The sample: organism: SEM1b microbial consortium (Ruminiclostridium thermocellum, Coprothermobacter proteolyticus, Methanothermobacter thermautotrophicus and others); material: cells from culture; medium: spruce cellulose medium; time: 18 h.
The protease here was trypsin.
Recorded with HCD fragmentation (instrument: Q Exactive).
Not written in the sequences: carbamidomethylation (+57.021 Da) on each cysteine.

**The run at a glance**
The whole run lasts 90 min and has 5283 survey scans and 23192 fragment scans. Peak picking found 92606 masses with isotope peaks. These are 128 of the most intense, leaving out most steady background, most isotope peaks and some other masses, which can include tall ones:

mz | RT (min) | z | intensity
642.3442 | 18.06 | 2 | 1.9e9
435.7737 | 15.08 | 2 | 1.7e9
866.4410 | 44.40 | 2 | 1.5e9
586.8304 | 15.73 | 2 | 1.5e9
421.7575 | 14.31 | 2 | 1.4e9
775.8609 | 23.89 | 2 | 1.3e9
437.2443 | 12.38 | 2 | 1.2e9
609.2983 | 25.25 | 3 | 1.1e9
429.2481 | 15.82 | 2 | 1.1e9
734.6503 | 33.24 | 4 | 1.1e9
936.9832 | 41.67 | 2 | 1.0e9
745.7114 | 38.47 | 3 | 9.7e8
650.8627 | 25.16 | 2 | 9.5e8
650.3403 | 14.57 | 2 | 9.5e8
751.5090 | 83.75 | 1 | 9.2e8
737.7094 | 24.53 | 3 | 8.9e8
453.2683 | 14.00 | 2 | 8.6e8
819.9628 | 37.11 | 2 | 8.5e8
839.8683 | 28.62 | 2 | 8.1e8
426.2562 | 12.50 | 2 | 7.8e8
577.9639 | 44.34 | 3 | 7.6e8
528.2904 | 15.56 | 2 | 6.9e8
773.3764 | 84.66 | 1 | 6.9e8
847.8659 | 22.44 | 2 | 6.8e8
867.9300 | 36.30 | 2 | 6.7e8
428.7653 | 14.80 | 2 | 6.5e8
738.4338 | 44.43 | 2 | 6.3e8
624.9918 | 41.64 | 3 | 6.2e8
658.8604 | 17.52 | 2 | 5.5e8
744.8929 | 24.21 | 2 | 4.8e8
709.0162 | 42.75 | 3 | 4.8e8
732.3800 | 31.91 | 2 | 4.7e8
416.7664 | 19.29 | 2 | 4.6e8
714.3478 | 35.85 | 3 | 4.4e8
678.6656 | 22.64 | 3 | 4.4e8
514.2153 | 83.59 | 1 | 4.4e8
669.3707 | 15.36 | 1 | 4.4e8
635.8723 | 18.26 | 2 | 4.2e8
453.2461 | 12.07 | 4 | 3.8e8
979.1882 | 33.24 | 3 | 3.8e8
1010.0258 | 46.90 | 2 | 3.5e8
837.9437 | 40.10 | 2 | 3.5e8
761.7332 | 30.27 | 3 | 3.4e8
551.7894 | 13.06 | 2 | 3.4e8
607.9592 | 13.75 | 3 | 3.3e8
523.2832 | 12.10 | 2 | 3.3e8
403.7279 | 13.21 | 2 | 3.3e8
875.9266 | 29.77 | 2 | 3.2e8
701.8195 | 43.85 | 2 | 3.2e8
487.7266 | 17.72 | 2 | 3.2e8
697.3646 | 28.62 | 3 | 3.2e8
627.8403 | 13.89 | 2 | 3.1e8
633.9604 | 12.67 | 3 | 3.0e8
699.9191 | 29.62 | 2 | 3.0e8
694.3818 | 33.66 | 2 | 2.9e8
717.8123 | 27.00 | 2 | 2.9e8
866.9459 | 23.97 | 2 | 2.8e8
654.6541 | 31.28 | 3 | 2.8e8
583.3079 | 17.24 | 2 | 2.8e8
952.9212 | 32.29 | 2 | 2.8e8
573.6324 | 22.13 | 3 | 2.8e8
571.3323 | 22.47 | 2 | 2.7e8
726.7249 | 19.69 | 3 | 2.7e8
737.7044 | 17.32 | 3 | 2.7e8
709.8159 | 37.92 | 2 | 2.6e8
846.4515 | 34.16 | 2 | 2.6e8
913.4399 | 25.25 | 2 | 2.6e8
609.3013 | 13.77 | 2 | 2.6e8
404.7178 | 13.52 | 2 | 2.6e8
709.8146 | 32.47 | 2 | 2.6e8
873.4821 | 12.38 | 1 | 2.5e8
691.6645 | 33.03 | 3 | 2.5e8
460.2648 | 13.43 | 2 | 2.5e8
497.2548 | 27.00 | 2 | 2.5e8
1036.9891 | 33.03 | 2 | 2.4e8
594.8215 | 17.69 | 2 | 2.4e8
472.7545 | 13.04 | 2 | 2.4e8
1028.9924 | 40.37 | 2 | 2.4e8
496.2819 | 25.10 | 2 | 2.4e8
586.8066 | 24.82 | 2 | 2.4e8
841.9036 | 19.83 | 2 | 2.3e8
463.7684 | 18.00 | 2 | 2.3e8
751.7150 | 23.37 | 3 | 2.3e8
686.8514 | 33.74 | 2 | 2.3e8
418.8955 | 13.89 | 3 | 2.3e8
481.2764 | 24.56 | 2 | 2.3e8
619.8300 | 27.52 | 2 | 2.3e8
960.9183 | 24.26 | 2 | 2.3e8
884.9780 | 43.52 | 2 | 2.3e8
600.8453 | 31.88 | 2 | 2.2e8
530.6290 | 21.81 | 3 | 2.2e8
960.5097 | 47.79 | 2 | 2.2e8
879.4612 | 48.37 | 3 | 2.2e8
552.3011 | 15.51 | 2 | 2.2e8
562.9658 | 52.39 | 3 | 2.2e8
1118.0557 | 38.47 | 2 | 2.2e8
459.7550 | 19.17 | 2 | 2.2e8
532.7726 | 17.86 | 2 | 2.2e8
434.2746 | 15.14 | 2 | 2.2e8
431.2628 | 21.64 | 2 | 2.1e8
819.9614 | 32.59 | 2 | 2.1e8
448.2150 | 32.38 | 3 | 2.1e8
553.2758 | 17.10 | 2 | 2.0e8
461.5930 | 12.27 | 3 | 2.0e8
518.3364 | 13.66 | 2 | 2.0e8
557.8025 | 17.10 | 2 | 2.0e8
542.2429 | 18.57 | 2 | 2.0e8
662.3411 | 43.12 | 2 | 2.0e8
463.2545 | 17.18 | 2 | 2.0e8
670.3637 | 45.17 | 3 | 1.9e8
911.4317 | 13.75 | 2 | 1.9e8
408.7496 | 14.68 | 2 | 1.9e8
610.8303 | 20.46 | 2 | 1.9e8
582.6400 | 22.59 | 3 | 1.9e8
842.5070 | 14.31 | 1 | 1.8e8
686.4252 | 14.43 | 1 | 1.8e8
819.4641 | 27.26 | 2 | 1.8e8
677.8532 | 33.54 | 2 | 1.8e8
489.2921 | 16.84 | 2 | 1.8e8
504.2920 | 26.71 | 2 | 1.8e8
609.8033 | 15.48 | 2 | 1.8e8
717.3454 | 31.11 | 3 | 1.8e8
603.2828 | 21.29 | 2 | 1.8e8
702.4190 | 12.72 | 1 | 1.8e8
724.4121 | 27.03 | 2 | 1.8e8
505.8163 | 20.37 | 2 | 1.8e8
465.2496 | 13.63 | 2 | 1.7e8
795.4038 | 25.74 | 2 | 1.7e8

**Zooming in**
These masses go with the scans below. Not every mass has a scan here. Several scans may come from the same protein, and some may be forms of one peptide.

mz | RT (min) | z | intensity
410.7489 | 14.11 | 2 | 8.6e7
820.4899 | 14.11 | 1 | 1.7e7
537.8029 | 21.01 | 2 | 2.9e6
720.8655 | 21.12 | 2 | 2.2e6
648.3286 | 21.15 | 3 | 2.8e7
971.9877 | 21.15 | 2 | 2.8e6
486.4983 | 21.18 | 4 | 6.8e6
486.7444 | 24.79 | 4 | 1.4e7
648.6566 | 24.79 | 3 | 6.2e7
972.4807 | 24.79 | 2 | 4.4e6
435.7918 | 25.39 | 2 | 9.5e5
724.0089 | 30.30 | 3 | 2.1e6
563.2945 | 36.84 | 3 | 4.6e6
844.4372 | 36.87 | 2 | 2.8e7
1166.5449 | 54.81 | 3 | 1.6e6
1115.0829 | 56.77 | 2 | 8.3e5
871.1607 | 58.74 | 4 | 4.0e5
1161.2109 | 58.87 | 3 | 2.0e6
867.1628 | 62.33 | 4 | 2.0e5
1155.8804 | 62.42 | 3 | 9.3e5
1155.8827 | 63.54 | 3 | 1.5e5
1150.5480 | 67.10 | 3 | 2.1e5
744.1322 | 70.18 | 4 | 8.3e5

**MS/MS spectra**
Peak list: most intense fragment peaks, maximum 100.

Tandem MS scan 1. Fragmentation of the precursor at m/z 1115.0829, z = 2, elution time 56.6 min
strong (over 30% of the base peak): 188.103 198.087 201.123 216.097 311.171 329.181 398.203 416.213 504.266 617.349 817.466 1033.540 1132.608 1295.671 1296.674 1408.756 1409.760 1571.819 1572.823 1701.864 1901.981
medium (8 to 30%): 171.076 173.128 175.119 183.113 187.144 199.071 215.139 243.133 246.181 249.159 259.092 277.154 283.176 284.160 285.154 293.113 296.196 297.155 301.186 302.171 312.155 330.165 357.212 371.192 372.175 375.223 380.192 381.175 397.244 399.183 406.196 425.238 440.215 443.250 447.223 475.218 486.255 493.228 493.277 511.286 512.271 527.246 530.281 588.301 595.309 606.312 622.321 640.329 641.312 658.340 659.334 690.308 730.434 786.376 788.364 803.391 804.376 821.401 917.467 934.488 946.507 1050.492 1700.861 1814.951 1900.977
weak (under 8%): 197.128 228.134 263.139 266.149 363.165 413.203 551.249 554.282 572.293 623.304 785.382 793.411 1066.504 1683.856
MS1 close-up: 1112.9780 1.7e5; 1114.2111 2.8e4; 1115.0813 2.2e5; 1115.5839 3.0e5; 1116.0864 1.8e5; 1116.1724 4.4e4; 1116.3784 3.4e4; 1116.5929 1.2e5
Candidates: no confident match

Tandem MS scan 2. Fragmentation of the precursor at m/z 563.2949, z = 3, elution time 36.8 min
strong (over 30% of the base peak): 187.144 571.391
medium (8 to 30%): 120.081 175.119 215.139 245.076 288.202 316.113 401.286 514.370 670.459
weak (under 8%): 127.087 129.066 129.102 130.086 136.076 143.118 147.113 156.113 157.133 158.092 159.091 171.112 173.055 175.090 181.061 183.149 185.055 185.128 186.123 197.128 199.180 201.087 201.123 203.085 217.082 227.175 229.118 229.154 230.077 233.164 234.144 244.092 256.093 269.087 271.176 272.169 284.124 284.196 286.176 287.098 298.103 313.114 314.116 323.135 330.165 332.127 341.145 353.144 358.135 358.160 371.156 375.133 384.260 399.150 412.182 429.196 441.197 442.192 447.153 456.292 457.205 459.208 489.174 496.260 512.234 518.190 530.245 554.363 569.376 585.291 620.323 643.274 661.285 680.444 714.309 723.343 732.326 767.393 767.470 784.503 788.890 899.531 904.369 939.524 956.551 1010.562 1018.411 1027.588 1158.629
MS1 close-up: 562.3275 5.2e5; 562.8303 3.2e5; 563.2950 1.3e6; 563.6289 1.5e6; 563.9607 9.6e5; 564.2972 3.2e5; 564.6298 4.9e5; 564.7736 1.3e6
Candidates:
1) TLDEAMAGDNVGLLLR, 99%
Fragment annotation: 175.119 y1 +R; 288.202 y2 +L; 401.286 y3 +L; 514.370 y4 +L; 571.391 y5 +G; 670.459 y6 +V; 784.503 y7 +N; 899.531 y8 +D; 956.551 y9 +G; 1027.588 y10 +A; 1158.629 y11 +M; 215.139 b2 +TL; 330.165 b3 +D; 459.208 b4 +E; 530.245 b5 +A; 661.285 b6 +M; 732.326 b7 +A; 904.369 b9 +GD; 1018.411 b10 +N; 158.092 y1-NH3; 271.176 y2-NH3; 384.260 y3-NH3; 554.363 y5-NH3; 767.470 y7-NH3; 939.524 y9-NH3; 1010.562 y10-NH3; 197.128 b2-H2O; 441.197 b4-H2O; 512.234 b5-H2O; 643.274 b6-H2O; 714.309 b7-H2O; 187.144 a2; 129.066 int. AG; 143.118 int. GL-CO; 171.112 int. GL; 173.055 int. GD; 175.090 int. AM-CO; 199.180 int. LL-CO; 201.087 int. EA; 201.123 int. LD-CO; 203.085 int. AM; 217.082 int. DE-CO; 227.175 int. LL; 229.118 int. LD; 230.077 int. DN; 244.092 int. AGD; 245.076 int. DE; 284.196 int. GLL; 287.098 int. GDN; 298.103 int. DEA-H2O; 314.116 int. EAM-H2O; 316.113 int. DEA; 332.127 int. EAM; 358.135 int. AGDN; 358.160 int. LDE; 375.133 int. MAGD; 429.196 int. LDEA; 447.153 int. DEAM

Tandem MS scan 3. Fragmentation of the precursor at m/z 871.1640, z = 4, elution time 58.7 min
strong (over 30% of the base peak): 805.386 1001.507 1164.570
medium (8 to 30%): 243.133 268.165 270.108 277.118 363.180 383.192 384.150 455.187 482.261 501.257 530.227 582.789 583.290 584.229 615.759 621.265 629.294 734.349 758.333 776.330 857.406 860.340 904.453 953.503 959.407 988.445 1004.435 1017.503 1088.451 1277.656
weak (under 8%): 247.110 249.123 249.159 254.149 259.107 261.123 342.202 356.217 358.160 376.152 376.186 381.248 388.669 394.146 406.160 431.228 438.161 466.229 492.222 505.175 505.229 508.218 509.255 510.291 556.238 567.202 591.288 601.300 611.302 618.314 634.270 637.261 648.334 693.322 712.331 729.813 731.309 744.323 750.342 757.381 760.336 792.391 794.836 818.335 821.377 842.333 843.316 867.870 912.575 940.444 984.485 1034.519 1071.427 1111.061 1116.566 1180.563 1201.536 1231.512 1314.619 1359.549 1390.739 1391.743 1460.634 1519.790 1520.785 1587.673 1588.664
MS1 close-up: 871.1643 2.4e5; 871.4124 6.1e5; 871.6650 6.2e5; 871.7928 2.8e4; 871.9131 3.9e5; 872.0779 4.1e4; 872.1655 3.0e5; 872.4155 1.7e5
Candidates:
1) LDPGVEM(+15.99)VM(+15.99)PGDNAEFEVELIYPVALEEGMR, 98%
Fragment annotation: 363.180 y3 +GMR; 492.222 y4 +E; 621.265 y5 +E; 734.349 y6 +L; 805.386 y7 +A; 904.453 y8 +V; 1001.507 y9 +P; 501.257 y9^2+; 1164.570 y10 +Y; 582.789 y10^2+; 1277.656 y11 +I; 1390.739 y12 +L; 1519.790 y13 +E; 383.192 b4; 482.261 b5 +V; 611.302 b6 +E; 758.333 b7 +M(+15.99); 857.406 b8 +V; 1004.435 b9 +M(+15.99); 1587.673 b15; 984.485 y9-NH3; 940.444 b9-CH4SO; 243.133 int. EL; 247.110 int. M(+15.99)V; 249.123 int. EF-CO; 254.149 int. PGV; 259.107 int. EF-H2O; 261.123 int. YP; 268.165 int. PVA; 270.108 int. DPG; 277.118 int. EF; 342.202 int. VEL; 356.217 int. ELI; 358.160 int. EVE; 376.152 int. VEM(+15.99); 376.186 int. FEV; 381.248 int. PVAL; 384.150 int. PGDN; 394.146 int. M(+15.99)VM(+15.99); 406.160 int. EFE; 431.228 int. YPVA; 455.187 int. PGDNA; 505.229 int. EFEV; 510.291 int. PVALE; 530.227 int. PGVEM(+15.99); 584.229 int. PGDNAE; 629.294 int. PGVEM(+15.99)V; 583.290 y10^2+ isotope; 1391.743 y12 isotope; 1520.785 y13 isotope; 1588.664 b15 isotope

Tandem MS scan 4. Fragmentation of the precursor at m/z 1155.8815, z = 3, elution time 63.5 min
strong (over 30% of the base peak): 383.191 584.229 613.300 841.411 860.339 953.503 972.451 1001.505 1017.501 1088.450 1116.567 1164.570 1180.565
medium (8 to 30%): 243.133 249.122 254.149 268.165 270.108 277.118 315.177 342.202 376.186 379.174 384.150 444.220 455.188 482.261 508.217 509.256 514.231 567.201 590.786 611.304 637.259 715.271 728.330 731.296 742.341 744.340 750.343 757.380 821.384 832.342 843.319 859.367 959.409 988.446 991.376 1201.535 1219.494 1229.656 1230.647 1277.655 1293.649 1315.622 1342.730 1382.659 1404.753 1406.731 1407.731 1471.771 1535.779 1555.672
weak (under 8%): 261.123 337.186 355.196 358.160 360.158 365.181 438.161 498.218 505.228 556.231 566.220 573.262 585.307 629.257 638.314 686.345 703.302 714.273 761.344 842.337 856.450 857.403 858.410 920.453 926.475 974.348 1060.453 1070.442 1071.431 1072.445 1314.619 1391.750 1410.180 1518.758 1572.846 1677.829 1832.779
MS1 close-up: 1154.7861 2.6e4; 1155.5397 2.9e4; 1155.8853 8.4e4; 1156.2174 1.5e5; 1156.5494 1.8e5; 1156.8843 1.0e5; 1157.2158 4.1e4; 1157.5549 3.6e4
Relative to scan 3, this peptide measures about 16.00 Da lighter. The peaks in common include that scan's b4, b5 and b6. Shifted by that mass: that scan's b7 to 742.341, b8 to 841.411.
Candidates:
1) LDPGVEMVMPGDNAEFEVELIYPVALEEGM(+15.99)R, 99%
Fragment annotation: 379.174 y3 +GM(+15.99)R; 508.217 y4 +E; 637.259 y5 +E; 750.343 y6 +L; 821.384 y7 +A; 920.453 y8 +V; 1017.501 y9 +P; 509.256 y9^2+; 1180.565 y10 +Y; 590.786 y10^2+; 1293.649 y11 +I; 1406.731 y12 +L; 1535.779 y13 +E; 383.191 b4; 482.261 b5 +V; 611.304 b6 +E; 742.341 b7 +M; 841.411 b8 +V; 972.451 b9 +M; 1555.672 b15; 315.177 y3-CH4SO; 444.220 y4-CH4SO; 573.262 y5-CH4SO; 686.345 y6-CH4SO; 757.380 y7-CH4SO; 856.450 y8-CH4SO; 953.503 y9-CH4SO; 1116.567 y10-CH4SO; 1229.656 y11-CH4SO; 1342.730 y12-CH4SO; 1471.771 y13-CH4SO; 1518.758 y13-NH3; 365.181 b4-H2O; 355.196 a4; 254.149 int. PGV; 268.165 int. PVA; 270.108 int. DPG; 342.202 int. VEL; 358.160 int. EVE; 360.158 int. VEM; 376.186 int. FEV; 384.150 int. PGDN; 455.188 int. PGDNA; 505.228 int. EFEV; 514.231 int. PGVEM; 584.229 int. PGDNAE; 613.300 int. PGVEMV; 1407.731 y12 isotope

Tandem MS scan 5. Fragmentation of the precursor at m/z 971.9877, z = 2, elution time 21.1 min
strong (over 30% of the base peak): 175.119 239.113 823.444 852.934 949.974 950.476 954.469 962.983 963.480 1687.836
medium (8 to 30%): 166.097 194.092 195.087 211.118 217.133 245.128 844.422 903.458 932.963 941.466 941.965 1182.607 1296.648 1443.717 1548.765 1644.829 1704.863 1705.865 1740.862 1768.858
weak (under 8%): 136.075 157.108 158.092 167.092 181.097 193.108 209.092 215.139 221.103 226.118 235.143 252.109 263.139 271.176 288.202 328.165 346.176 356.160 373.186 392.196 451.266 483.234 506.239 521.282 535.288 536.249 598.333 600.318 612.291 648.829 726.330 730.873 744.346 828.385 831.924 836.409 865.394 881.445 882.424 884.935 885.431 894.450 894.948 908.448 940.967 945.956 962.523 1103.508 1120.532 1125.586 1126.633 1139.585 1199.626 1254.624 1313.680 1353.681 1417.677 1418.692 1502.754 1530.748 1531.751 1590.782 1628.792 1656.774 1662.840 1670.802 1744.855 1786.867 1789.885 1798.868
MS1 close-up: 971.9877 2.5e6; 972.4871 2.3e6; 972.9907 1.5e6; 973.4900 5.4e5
Candidates:
1) HTPFFNGYRPQFYIR, 99%
Fragment annotation: 175.119 y1 +R; 288.202 y2 +I; 451.266 y3 +Y; 598.333 y4 +F; 823.444 y6 +PQ; 1199.626 y9 +GYR; 600.318 y9^2+; 1313.680 y10 +N; 730.873 y11^2+ +F; 1704.863 y13 +PF; 852.934 y13^2+; 903.458 y14^2+ +T; 239.113 b2 +HT; 483.234 b4 +PF; 744.346 b6 +FN; 1120.532 b9 +GYR; 828.385 b13^2+; 1768.858 b14 +I; 884.935 b14^2+; 157.108 y1-H2O; 158.092 y1-NH3; 271.176 y2-NH3; 962.523 y7-NH3; 1125.586 y8-NH3; 1182.607 y9-NH3; 1296.648 y10-NH3; 648.829 y10-NH3^2+; 1443.717 y11-NH3; 1590.782 y12-NH3; 1687.836 y13-NH3; 844.422 y13-NH3^2+; 894.450 y14-H2O^2+; 894.948 y14-NH3^2+; 221.103 b2-H2O; 612.291 b5-H2O; 726.330 b6-H2O; 1103.508 b9-NH3; 211.118 a2; 1740.862 a14; 962.983 prec-H2O^2+; 963.480 prec-NH3^2+; 217.133 int. PF-CO; 226.118 int. PQ; 245.128 int. PF; 328.165 int. TPF-H2O; 346.176 int. TPF; 373.186 int. PQF; 392.196 int. PFF; 506.239 int. PFFN; 536.249 int. PQFY; 136.075 imm Y; 885.431 b14^2+ isotope; 1705.865 y13 isotope

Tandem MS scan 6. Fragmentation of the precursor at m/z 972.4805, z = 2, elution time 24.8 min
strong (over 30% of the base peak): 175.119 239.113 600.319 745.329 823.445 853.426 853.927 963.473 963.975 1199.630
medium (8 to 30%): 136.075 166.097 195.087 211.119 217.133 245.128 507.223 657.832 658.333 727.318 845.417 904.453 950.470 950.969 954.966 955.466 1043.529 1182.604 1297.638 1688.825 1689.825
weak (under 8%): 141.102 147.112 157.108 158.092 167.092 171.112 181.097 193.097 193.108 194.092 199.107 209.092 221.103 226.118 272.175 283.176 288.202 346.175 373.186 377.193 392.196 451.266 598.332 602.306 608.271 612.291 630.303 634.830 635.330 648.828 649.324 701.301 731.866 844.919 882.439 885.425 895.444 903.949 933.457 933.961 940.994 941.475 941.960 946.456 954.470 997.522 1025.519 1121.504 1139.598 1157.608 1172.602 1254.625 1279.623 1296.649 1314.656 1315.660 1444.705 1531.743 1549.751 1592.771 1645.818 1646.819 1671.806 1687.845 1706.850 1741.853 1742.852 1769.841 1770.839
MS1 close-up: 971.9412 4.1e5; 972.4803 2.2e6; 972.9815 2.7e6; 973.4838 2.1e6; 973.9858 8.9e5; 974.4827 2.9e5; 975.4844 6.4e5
Compared with scan 5, the neutral mass is about 0.99 Da heavier. Shared peaks include scan 5's b2, y1, y2, y3, y4, y6, y9 and y9^2+. Moved by the same mass, divided by the ion's charge: that scan's b6 to 745.329, b9 to 1121.504, b14 to 1769.841, b14^2+ to 885.425, y10 to 1314.656.
Candidates:
1) HTPFFN(+0.98)GYRPQFYIR, 99%
Fragment annotation: 175.119 y1 +R; 288.202 y2 +I; 451.266 y3 +Y; 598.332 y4 +F; 823.445 y6 +PQ; 1199.630 y9 +GYR; 600.319 y9^2+; 1314.656 y10 +N(+0.98); 657.832 y10^2+; 853.426 y13^2+ +PFF; 903.949 y14^2+ +T; 239.113 b2 +HT; 630.303 b5 +PFF; 745.329 b6 +N(+0.98); 1121.504 b9 +GYR; 1769.841 b14; 885.425 b14^2+; 157.108 y1-H2O; 158.092 y1-NH3; 1182.604 y9-NH3; 1297.638 y10-NH3; 649.324 y10-NH3^2+; 1444.705 y11-NH3; 1688.825 y13-NH3; 844.919 y13-NH3^2+; 895.444 y14-NH3^2+; 221.103 b2-H2O; 612.291 b5-H2O; 727.318 b6-H2O; 211.119 a2; 602.306 a5; 1741.853 a14; 963.473 prec-H2O^2+; 171.112 int. TP-CO; 181.097 int. TP-H2O; 199.107 int. TP; 217.133 int. PF-CO; 226.118 int. PQ; 245.128 int. PF; 346.175 int. TPF; 373.186 int. PQF; 377.193 int. GYR; 392.196 int. PFF; 507.223 int. PFFN(+0.98); 136.075 imm Y; 658.333 y10^2+ isotope; 845.417 y13-NH3^2+ isotope; 853.927 y13^2+ isotope; 1315.660 y10 isotope; 1689.825 y13-NH3 isotope; 1770.839 b14 isotope

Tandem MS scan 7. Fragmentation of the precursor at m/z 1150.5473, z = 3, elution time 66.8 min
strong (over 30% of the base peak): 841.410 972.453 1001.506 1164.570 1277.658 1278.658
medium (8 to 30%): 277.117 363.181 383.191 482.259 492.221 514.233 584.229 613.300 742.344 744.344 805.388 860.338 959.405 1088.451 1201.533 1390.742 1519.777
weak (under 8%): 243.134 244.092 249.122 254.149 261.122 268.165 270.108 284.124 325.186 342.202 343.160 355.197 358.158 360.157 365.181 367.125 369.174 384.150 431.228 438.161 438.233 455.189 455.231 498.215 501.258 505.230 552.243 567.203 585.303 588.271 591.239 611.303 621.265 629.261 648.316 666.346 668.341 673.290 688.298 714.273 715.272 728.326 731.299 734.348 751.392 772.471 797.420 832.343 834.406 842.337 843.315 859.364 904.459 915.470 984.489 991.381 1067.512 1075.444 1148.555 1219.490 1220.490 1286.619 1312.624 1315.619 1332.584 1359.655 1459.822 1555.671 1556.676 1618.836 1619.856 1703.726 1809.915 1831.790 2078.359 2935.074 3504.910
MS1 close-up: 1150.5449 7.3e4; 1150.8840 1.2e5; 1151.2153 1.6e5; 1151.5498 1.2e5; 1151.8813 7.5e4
Against scan 4, the neutral mass is about 16.00 Da lighter. The peaks in common include that scan's b4, b5, b6, b7, b8, b9 and b15. Shifted by that mass: that scan's y3 to 363.181, y4 to 492.221, y5 to 621.265, y6 to 734.348, y7 to 805.388.
Candidates:
1) LDPGVEMVMPGDNAEFEVELIYPVALEEGMR, 99%
Fragment annotation: 363.181 y3 +GMR; 492.221 y4 +E; 621.265 y5 +E; 734.348 y6 +L; 805.388 y7 +A; 904.459 y8 +V; 1001.506 y9 +P; 501.258 y9^2+; 1164.570 y10 +Y; 1277.658 y11 +I; 1390.742 y12 +L; 1519.777 y13 +E; 1618.836 y14 +V; 383.191 b4; 482.259 b5 +V; 611.303 b6 +E; 742.344 b7 +M; 841.410 b8 +V; 972.453 b9 +M; 1555.671 b15; 1831.790 b17 +FE; 984.489 y9-NH3; 751.392 y13-H2O^2+; 365.181 b4-H2O; 355.197 a4; 243.134 int. EL; 249.122 int. EF-CO; 254.149 int. PGV; 261.122 int. YP; 268.165 int. PVA; 270.108 int. DPG; 277.117 int. EF; 342.202 int. VEL; 358.158 int. EVE; 360.157 int. VEM; 369.174 int. DPGV; 384.150 int. PGDN; 431.228 int. YPVA; 455.189 int. PGDNA; 505.230 int. EFEV; 514.233 int. PGVEM; 584.229 int. PGDNAE; 613.300 int. PGVEMV; 1278.658 y11 isotope; 1556.676 b15 isotope

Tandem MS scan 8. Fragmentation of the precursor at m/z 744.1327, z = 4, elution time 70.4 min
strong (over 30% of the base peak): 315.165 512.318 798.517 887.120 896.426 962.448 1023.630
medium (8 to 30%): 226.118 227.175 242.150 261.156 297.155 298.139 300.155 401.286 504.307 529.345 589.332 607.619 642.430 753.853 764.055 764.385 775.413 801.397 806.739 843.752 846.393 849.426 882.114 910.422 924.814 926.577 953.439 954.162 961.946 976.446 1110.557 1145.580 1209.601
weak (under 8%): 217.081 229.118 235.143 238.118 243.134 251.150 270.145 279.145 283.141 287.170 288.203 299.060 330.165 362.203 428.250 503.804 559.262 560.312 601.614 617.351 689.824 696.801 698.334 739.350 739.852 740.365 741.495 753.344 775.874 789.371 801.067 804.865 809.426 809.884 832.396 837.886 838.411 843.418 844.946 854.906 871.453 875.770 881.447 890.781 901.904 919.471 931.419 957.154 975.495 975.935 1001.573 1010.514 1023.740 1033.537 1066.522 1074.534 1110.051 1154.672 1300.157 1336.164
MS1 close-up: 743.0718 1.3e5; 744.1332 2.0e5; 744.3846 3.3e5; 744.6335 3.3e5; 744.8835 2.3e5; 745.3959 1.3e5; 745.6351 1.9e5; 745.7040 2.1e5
Candidates: no confident match

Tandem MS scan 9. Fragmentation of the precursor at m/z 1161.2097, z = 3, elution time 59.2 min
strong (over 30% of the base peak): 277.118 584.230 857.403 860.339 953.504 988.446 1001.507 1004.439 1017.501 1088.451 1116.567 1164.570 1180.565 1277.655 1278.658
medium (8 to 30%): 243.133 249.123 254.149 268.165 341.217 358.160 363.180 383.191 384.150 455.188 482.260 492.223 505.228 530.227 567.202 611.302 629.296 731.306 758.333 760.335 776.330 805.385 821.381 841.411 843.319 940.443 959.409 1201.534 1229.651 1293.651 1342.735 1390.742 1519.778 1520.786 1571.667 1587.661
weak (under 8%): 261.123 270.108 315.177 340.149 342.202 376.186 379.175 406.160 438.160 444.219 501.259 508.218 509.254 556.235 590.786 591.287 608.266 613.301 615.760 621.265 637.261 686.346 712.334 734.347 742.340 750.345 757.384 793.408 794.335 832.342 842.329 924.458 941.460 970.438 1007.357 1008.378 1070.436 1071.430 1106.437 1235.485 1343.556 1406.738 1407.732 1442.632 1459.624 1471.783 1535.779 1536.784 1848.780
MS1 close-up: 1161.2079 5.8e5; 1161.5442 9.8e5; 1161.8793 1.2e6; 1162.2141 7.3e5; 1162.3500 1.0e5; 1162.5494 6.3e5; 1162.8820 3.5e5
Same neutral mass as scan 3, in a different charge state and at about the same time. A modification may sit on another residue here, which would move the fragments between the two sites. Shared peaks include scan 3's b4, b5, b6, b7 and b8.
Candidates:
1) LDPGVEM(+15.99)VMPGDNAEFEVELIYPVALEEGM(+15.99)R, 60%
2) LDPGVEMVM(+15.99)PGDNAEFEVELIYPVALEEGM(+15.99)R, 35%
3) LDPGVEM(+15.99)VM(+15.99)PGDNAEFEVELIYPVALEEGMR, 5%
Fragment annotation for the first candidate: 379.175 y3 +GM(+15.99)R; 508.218 y4 +E; 637.261 y5 +E; 750.345 y6 +L; 821.381 y7 +A; 1017.501 y9 +PV; 509.254 y9^2+; 1180.565 y10 +Y; 590.786 y10^2+; 1293.651 y11 +I; 1406.738 y12 +L; 1535.779 y13 +E; 383.191 b4; 482.260 b5 +V; 611.302 b6 +E; 758.333 b7 +M(+15.99); 857.403 b8 +V; 988.446 b9 +M; 1442.632 b14; 1571.667 b15 +E; 315.177 y3-CH4SO; 444.219 y4-CH4SO; 686.346 y6-CH4SO; 757.384 y7-CH4SO; 953.504 y9-CH4SO; 1116.567 y10-CH4SO; 1229.651 y11-CH4SO; 1342.735 y12-CH4SO; 1471.783 y13-CH4SO; 793.408 b8-CH4SO; 970.438 b9-H2O; 254.149 int. PGV; 268.165 int. PVA; 270.108 int. DPG; 340.149 int. EVE-H2O; 342.202 int. VEL; 358.160 int. EVE; 376.186 int. FEV; 384.150 int. PGDN; 406.160 int. EFE; 455.188 int. PGDNA; 505.228 int. EFEV; 530.227 int. PGVEM(+15.99); 584.230 int. PGDNAE; 629.296 int. PGVEM(+15.99)V; 591.287 y10^2+ isotope; 1407.732 y12 isotope; 1536.784 y13 isotope

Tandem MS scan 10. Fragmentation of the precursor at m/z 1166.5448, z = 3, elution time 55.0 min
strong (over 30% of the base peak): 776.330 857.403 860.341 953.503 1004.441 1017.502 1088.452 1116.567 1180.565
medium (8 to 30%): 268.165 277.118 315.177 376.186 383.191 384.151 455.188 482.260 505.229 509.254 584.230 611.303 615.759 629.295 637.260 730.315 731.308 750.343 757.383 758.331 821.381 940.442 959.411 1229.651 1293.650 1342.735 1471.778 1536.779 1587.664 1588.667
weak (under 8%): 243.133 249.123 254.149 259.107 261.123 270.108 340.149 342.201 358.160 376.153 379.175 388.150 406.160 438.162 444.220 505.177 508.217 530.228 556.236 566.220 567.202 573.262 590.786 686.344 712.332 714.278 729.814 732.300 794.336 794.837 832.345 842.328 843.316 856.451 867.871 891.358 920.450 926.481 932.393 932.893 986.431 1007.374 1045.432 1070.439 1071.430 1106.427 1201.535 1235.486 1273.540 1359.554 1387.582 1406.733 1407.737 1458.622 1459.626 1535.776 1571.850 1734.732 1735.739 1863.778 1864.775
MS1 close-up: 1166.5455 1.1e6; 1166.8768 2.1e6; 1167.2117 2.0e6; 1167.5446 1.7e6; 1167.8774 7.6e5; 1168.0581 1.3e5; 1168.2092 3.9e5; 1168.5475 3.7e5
Relative to scan 3, this peptide measures about 15.99 Da heavier. Shared peaks include scan 3's b4, b5, b6, b9 and b15. Shifted by that mass: scan 3's y3 to 379.175, y4 to 508.217, y5 to 637.260, y6 to 750.343, y7 to 821.381.
Candidates:
1) LDPGVEMVM(+31.99)PGDNAEFEVELIYPVALEEGM(+15.99)R, 60%
2) LDPGVEM(+31.99)VMPGDNAEFEVELIYPVALEEGM(+15.99)R, 30%
Fragment annotation for the first candidate: 379.175 y3 +GM(+15.99)R; 508.217 y4 +E; 637.260 y5 +E; 750.343 y6 +L; 821.381 y7 +A; 920.450 y8 +V; 1017.502 y9 +P; 509.254 y9^2+; 1180.565 y10 +Y; 590.786 y10^2+; 1293.650 y11 +I; 1406.733 y12 +L; 1535.776 y13 +E; 383.191 b4; 482.260 b5 +V; 611.303 b6 +E; 1004.441 b9 +MVM(+31.99); 1273.540 b12 +PGD; 1387.582 b13 +N; 1458.622 b14 +A; 1587.664 b15 +E; 1734.732 b16 +F; 1863.778 b17 +E; 315.177 y3-CH4SO; 444.220 y4-CH4SO; 573.262 y5-CH4SO; 686.344 y6-CH4SO; 757.383 y7-CH4SO; 856.451 y8-CH4SO; 953.503 y9-CH4SO; 1116.567 y10-CH4SO; 1229.651 y11-CH4SO; 1342.735 y12-CH4SO; 1471.778 y13-CH4SO; 986.431 b9-H2O; 254.149 int. PGV; 268.165 int. PVA; 270.108 int. DPG; 340.149 int. EVE-H2O; 342.201 int. VEL; 358.160 int. EVE; 376.186 int. FEV; 384.151 int. PGDN; 388.150 int. EFE-H2O; 406.160 int. EFE; 455.188 int. PGDNA; 505.229 int. EFEV; 584.230 int. PGDNAE; 1407.737 y12 isotope; 1459.626 b14 isotope; 1536.779 y13 isotope; 1588.667 b15 isotope; 1735.739 b16 isotope; 1864.775 b17 isotope

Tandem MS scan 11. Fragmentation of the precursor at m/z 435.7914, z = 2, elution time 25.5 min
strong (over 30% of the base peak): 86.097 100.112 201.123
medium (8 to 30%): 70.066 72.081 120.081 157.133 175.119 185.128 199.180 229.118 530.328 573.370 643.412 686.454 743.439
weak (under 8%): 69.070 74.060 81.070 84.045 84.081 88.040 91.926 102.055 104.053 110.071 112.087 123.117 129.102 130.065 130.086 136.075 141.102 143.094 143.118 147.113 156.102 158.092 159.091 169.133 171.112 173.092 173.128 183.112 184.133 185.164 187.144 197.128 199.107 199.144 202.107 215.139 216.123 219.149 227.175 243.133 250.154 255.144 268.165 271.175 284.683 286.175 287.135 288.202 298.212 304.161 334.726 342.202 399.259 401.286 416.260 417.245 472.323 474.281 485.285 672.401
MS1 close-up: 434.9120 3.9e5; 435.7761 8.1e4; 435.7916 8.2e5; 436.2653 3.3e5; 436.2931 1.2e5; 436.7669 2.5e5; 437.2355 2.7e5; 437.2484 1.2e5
Candidates:
1) ALITALIR, 50%
2) AILTALLR, 50%
Fragment annotation for the first candidate: 175.119 y1 +R; 288.202 y2 +I; 401.286 y3 +L; 472.323 y4 +A; 573.370 y5 +T; 686.454 y6 +I; 185.128 b2 +AL; 298.212 b3 +I; 399.259 b4 +T; 158.092 y1-NH3; 271.175 y2-NH3; 334.726 y6-H2O^2+; 157.133 a2; 173.092 int. TA; 187.144 int. IT-CO; 197.128 int. IT-H2O; 199.180 int. LI-CO; 215.139 int. IT; 227.175 int. LI; 268.165 int. ITA-H2O; 286.175 int. ITA; 74.060 imm T; 86.097 imm L/I; 112.087 imm R-NH3

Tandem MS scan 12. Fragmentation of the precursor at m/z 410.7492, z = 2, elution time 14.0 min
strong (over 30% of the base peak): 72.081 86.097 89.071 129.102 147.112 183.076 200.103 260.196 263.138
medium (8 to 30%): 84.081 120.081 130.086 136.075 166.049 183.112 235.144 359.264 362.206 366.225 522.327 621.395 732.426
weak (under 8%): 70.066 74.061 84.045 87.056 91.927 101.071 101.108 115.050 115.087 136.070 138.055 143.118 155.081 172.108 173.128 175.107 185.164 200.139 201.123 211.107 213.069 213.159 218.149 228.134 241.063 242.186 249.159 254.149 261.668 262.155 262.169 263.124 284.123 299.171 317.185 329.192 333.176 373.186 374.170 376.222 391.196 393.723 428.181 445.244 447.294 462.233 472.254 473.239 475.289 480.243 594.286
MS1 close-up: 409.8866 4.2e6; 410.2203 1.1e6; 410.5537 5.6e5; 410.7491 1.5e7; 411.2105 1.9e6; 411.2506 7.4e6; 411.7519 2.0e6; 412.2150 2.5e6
Candidates:
1) AQVYVLK, 99%
Fragment annotation: 147.112 y1 +K; 260.196 y2 +L; 359.264 y3 +V; 522.327 y4 +Y; 261.668 y4^2+; 621.395 y5 +V; 200.103 b2 +AQ; 299.171 b3 +V; 462.233 b4 +Y; 129.102 y1-H2O; 130.086 y1-NH3; 242.186 y2-H2O; 732.426 y6-NH3; 183.076 b2-NH3; 172.108 a2; 185.164 int. VL-CO; 213.159 int. VL; 235.144 int. VY-CO; 263.138 int. VY; 362.206 int. VYV; 376.222 int. YVL; 391.196 int. QVY; 475.289 int. VYVL; 72.081 imm V; 84.045 imm Q-NH3; 84.081 imm K-NH3; 86.097 imm L/I; 101.071 imm Q; 101.108 imm K; 136.075 imm Y
Looks chimeric with: GGLNFDAK, 2+, precursor 411.21. Ions: 115.050 b2; 218.149 y2; 228.134 b3; 333.176 y3; 480.243 y4; 594.286 y5

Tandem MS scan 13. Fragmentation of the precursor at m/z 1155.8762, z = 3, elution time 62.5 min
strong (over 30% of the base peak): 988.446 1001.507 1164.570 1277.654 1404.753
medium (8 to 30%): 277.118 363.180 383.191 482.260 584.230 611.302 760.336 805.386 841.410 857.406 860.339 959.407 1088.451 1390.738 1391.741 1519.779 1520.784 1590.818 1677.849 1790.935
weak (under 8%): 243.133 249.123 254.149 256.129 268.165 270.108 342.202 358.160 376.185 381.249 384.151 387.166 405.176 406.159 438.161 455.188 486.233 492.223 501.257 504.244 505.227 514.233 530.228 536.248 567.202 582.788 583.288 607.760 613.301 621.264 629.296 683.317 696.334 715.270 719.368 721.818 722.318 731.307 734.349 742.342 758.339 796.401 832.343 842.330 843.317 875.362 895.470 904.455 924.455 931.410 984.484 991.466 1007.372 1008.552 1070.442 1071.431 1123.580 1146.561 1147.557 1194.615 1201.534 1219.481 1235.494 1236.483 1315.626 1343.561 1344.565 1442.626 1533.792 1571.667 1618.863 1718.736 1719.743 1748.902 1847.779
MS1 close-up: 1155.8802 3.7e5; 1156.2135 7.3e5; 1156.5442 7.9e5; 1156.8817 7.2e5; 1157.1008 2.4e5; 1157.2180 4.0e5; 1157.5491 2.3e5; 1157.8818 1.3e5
Same precursor as scan 4. A modification may sit on another residue here, which would move the fragments between the two sites. The peaks in common include that scan's b4, b5, b6, b7 and b8.
Candidates:
1) LDPGVEMVM(+15.99)PGDNAEFEVELIYPVALEEGMR, 65%
2) LDPGVEM(+15.99)VMPGDNAEFEVELIYPVALEEGMR, 35%
Fragment annotation for the first candidate: 363.180 y3 +GMR; 492.223 y4 +E; 621.264 y5 +E; 734.349 y6 +L; 805.386 y7 +A; 904.455 y8 +V; 1001.507 y9 +P; 501.257 y9^2+; 1164.570 y10 +Y; 582.788 y10^2+; 1277.654 y11 +I; 1390.738 y12 +L; 1519.779 y13 +E; 1618.863 y14 +V; 383.191 b4; 482.260 b5 +V; 611.302 b6 +E; 742.342 b7 +M; 841.410 b8 +V; 988.446 b9 +M(+15.99); 1442.626 b14; 1571.667 b15 +E; 1718.736 b16 +F; 1847.779 b17 +E; 984.484 y9-NH3; 1146.561 y10-H2O; 243.133 int. EL; 249.123 int. EF-CO; 254.149 int. PGV; 268.165 int. PVA; 270.108 int. DPG; 277.118 int. EF; 342.202 int. VEL; 358.160 int. EVE; 376.185 int. FEV; 381.249 int. PVAL; 384.151 int. PGDN; 406.159 int. EFE; 455.188 int. PGDNA; 505.227 int. EFEV; 514.233 int. PGVEM; 584.230 int. PGDNAE; 613.301 int. PGVEMV; 583.288 y10^2+ isotope; 1147.557 y10-H2O isotope; 1391.741 y12 isotope; 1520.784 y13 isotope; 1719.743 b16 isotope

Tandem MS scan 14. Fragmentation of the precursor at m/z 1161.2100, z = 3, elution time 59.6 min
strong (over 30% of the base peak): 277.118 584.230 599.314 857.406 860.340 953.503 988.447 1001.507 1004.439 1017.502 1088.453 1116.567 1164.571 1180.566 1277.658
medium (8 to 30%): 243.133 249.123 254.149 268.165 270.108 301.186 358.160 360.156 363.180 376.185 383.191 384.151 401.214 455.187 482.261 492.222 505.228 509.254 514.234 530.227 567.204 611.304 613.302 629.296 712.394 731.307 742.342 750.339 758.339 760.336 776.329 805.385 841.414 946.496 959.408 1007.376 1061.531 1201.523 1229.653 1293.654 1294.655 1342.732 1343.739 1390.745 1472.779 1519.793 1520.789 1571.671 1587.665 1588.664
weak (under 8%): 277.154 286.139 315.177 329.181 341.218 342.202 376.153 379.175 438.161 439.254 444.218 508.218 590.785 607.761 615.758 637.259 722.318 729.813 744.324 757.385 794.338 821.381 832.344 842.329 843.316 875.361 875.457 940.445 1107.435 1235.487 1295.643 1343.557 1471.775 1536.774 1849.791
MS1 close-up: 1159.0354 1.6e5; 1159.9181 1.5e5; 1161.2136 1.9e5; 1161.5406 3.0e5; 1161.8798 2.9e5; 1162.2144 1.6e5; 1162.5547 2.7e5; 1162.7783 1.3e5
The same neutral mass as scan 3, in a different charge state. Recurring here: that scan's y3, y4, y7, y9, y10, y11, y12 and y13.
Candidates:
1) LDPGVEM(+15.99)VM(+15.99)PGDNAEFEVELIYPVALEEGMR, 70%
2) LDPGVEM(+15.99)VMPGDNAEFEVELIYPVALEEGM(+15.99)R, 15%
3) LDPGVEMVM(+15.99)PGDNAEFEVELIYPVALEEGM(+15.99)R, 10%
Fragment annotation for the first candidate: 363.180 y3 +GMR; 492.222 y4 +E; 805.385 y7 +ALE; 1001.507 y9 +PV; 1164.571 y10 +Y; 1277.658 y11 +I; 1390.745 y12 +L; 1519.793 y13 +E; 383.191 b4; 482.261 b5 +V; 611.304 b6 +E; 758.339 b7 +M(+15.99); 857.406 b8 +V; 1004.439 b9 +M(+15.99); 1587.665 b15; 444.218 y8-NH3^2+; 940.445 b9-CH4SO; 254.149 int. PGV; 268.165 int. PVA; 270.108 int. DPG; 286.139 int. GVE; 342.202 int. VEL; 358.160 int. EVE; 376.153 int. VEM(+15.99); 376.185 int. FEV; 384.151 int. PGDN; 455.187 int. PGDNA; 505.228 int. EFEV; 530.227 int. PGVEM(+15.99); 584.230 int. PGDNAE; 629.296 int. PGVEM(+15.99)V; 1520.789 y13 isotope; 1588.664 b15 isotope

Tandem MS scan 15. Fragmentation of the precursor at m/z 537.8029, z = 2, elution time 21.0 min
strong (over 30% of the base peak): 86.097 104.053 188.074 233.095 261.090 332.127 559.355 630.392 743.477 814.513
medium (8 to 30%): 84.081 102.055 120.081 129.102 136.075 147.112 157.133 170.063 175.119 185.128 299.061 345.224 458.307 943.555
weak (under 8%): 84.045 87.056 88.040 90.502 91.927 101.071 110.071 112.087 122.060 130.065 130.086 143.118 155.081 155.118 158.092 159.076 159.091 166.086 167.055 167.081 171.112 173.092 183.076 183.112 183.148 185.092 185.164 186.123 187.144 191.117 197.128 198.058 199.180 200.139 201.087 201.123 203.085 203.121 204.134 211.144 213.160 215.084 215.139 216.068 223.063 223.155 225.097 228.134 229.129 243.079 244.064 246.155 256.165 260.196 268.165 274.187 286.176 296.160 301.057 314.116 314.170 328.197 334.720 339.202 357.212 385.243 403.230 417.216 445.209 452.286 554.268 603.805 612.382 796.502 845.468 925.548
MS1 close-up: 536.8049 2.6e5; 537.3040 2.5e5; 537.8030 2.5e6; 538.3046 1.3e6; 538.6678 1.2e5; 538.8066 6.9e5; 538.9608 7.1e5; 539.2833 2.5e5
Candidates:
1) MEALATIVAR, 99%
Fragment annotation: 175.119 y1 +R; 246.155 y2 +A; 345.224 y3 +V; 458.307 y4 +I; 559.355 y5 +T; 630.392 y6 +A; 743.477 y7 +L; 814.513 y8 +A; 943.555 y9 +E; 261.090 b2 +ME; 332.127 b3 +A; 445.209 b4 +L; 158.092 y1-NH3; 229.129 y2-NH3; 328.197 y3-NH3; 612.382 y6-H2O; 796.502 y8-H2O; 925.548 y9-H2O; 243.079 b2-H2O; 314.116 b3-H2O; 233.095 a2; 417.216 a4; 143.118 int. VA-CO; 155.081 int. AT-H2O; 157.133 int. AL-CO; 171.112 int. VA; 173.092 int. AT; 183.076 int. EA-H2O; 185.128 int. AL; 185.164 int. IV-CO; 187.144 int. TI-CO; 197.128 int. TI-H2O; 201.087 int. EA; 213.160 int. IV; 215.139 int. TI; 256.165 int. ALA; 268.165 int. LAT-H2O; 286.176 int. LAT; 296.160 int. EAL-H2O; 314.170 int. EAL; 357.212 int. ALAT; 385.243 int. ATIV; 84.045 imm E-H2O; 86.097 imm L/I; 102.055 imm E; 104.053 imm M; 112.087 imm R-NH3

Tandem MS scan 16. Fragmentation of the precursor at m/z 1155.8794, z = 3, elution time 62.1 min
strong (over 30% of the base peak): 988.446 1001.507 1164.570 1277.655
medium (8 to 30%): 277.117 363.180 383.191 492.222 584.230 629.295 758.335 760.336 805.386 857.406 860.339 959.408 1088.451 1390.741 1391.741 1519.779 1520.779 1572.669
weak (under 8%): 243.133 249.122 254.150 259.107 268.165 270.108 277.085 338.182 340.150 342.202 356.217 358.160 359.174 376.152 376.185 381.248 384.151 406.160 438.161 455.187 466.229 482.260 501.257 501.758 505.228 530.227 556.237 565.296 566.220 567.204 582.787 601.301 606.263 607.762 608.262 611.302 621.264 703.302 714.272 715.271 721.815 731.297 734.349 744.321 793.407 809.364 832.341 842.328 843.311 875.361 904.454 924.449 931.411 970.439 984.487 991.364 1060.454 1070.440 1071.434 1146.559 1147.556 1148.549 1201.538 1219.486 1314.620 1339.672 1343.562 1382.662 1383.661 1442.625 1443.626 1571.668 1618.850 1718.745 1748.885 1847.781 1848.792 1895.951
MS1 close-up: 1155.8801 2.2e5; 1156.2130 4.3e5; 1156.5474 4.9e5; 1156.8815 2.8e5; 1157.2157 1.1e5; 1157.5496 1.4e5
Same precursor as scan 4. A modification may sit on another residue here, which would move the fragments between the two sites. Recurring here: that scan's b4, b5 and b6.
Candidates:
1) LDPGVEM(+15.99)VMPGDNAEFEVELIYPVALEEGMR, 99%
Fragment annotation: 363.180 y3 +GMR; 492.222 y4 +E; 621.264 y5 +E; 734.349 y6 +L; 805.386 y7 +A; 904.454 y8 +V; 1001.507 y9 +P; 501.257 y9^2+; 1164.570 y10 +Y; 582.787 y10^2+; 1277.655 y11 +I; 1390.741 y12 +L; 1519.779 y13 +E; 1618.850 y14 +V; 383.191 b4; 482.260 b5 +V; 611.302 b6 +E; 758.335 b7 +M(+15.99); 857.406 b8 +V; 988.446 b9 +M; 1442.625 b14; 1571.668 b15 +E; 1718.745 b16 +F; 1847.781 b17 +E; 984.487 y9-NH3; 1146.559 y10-H2O; 793.407 b8-CH4SO; 924.449 b9-CH4SO; 970.439 b9-H2O; 243.133 int. EL; 249.122 int. EF-CO; 254.150 int. PGV; 259.107 int. EF-H2O; 268.165 int. PVA; 270.108 int. DPG; 277.085 int. EM(+15.99); 277.117 int. EF; 340.150 int. EVE-H2O; 342.202 int. VEL; 356.217 int. ELI; 358.160 int. EVE; 376.152 int. VEM(+15.99); 376.185 int. FEV; 381.248 int. PVAL; 384.151 int. PGDN; 406.160 int. EFE; 455.187 int. PGDNA; 505.228 int. EFEV; 530.227 int. PGVEM(+15.99); 584.230 int. PGDNAE; 629.295 int. PGVEM(+15.99)V; 501.758 y9^2+ isotope; 1147.556 y10-H2O isotope; 1391.741 y12 isotope; 1443.626 b14 isotope; 1520.779 y13 isotope; 1572.669 b15 isotope; 1848.792 b17 isotope

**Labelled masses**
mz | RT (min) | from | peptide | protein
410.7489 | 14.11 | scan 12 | AQVYVLK | tuf
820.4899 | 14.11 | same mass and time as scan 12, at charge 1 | AQVYVLK | tuf
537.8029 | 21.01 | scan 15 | MEALATIVAR | Methanogenesis marker 15 protein (A0A7J4MXP3)
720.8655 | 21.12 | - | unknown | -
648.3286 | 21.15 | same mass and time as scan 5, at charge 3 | HTPFFNGYRPQFYIR | tuf
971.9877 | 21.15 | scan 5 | HTPFFNGYRPQFYIR | tuf
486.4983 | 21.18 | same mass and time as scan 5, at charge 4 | HTPFFNGYRPQFYIR | tuf
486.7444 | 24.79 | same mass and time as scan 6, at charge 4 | HTPFFN(+0.98)GYRPQFYIR | tuf
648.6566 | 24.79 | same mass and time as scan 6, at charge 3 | HTPFFN(+0.98)GYRPQFYIR | tuf
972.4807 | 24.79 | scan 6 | HTPFFN(+0.98)GYRPQFYIR | tuf
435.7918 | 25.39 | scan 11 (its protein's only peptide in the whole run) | ALITALIR (I or L uncertain) | CDP-diacylglycerol--glycerol-3-phosphate 3-phosphatidyltransferase (A3DDZ6) (rests on one peptide)
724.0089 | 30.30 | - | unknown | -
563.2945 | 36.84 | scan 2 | TLDEAMAGDNVGLLLR | tuf
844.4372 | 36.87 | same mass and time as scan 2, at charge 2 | TLDEAMAGDNVGLLLR | tuf
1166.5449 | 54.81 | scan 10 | LDPGVEMVM(+31.99)PGDNAEFEVELIYPVALEEGM(+15.99)R (site uncertain) | tuf
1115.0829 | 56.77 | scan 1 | unknown | -
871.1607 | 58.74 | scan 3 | LDPGVEM(+15.99)VM(+15.99)PGDNAEFEVELIYPVALEEGMR | tuf
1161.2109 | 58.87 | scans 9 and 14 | LDPGVEM(+15.99)VM(+15.99)PGDNAEFEVELIYPVALEEGMR (site uncertain) | tuf
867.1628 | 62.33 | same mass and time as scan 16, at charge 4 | LDPGVEM(+15.99)VMPGDNAEFEVELIYPVALEEGMR | tuf
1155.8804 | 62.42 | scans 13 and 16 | LDPGVEM(+15.99)VMPGDNAEFEVELIYPVALEEGMR | tuf
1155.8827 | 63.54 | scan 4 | LDPGVEMVMPGDNAEFEVELIYPVALEEGM(+15.99)R | tuf
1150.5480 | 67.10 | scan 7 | LDPGVEMVMPGDNAEFEVELIYPVALEEGMR | tuf
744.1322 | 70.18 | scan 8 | unknown | -

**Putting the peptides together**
- Scans 2, 3, 4, 5, 6, 7, 9, 10, 12, 13, 14 and 16: 4 peptides of Elongation factor Tu (tuf, B5Y989, Coprothermobacter proteolyticus). These scans cover residues 276-291, 318-324, 331-345 and 355-385 of its 405 residues.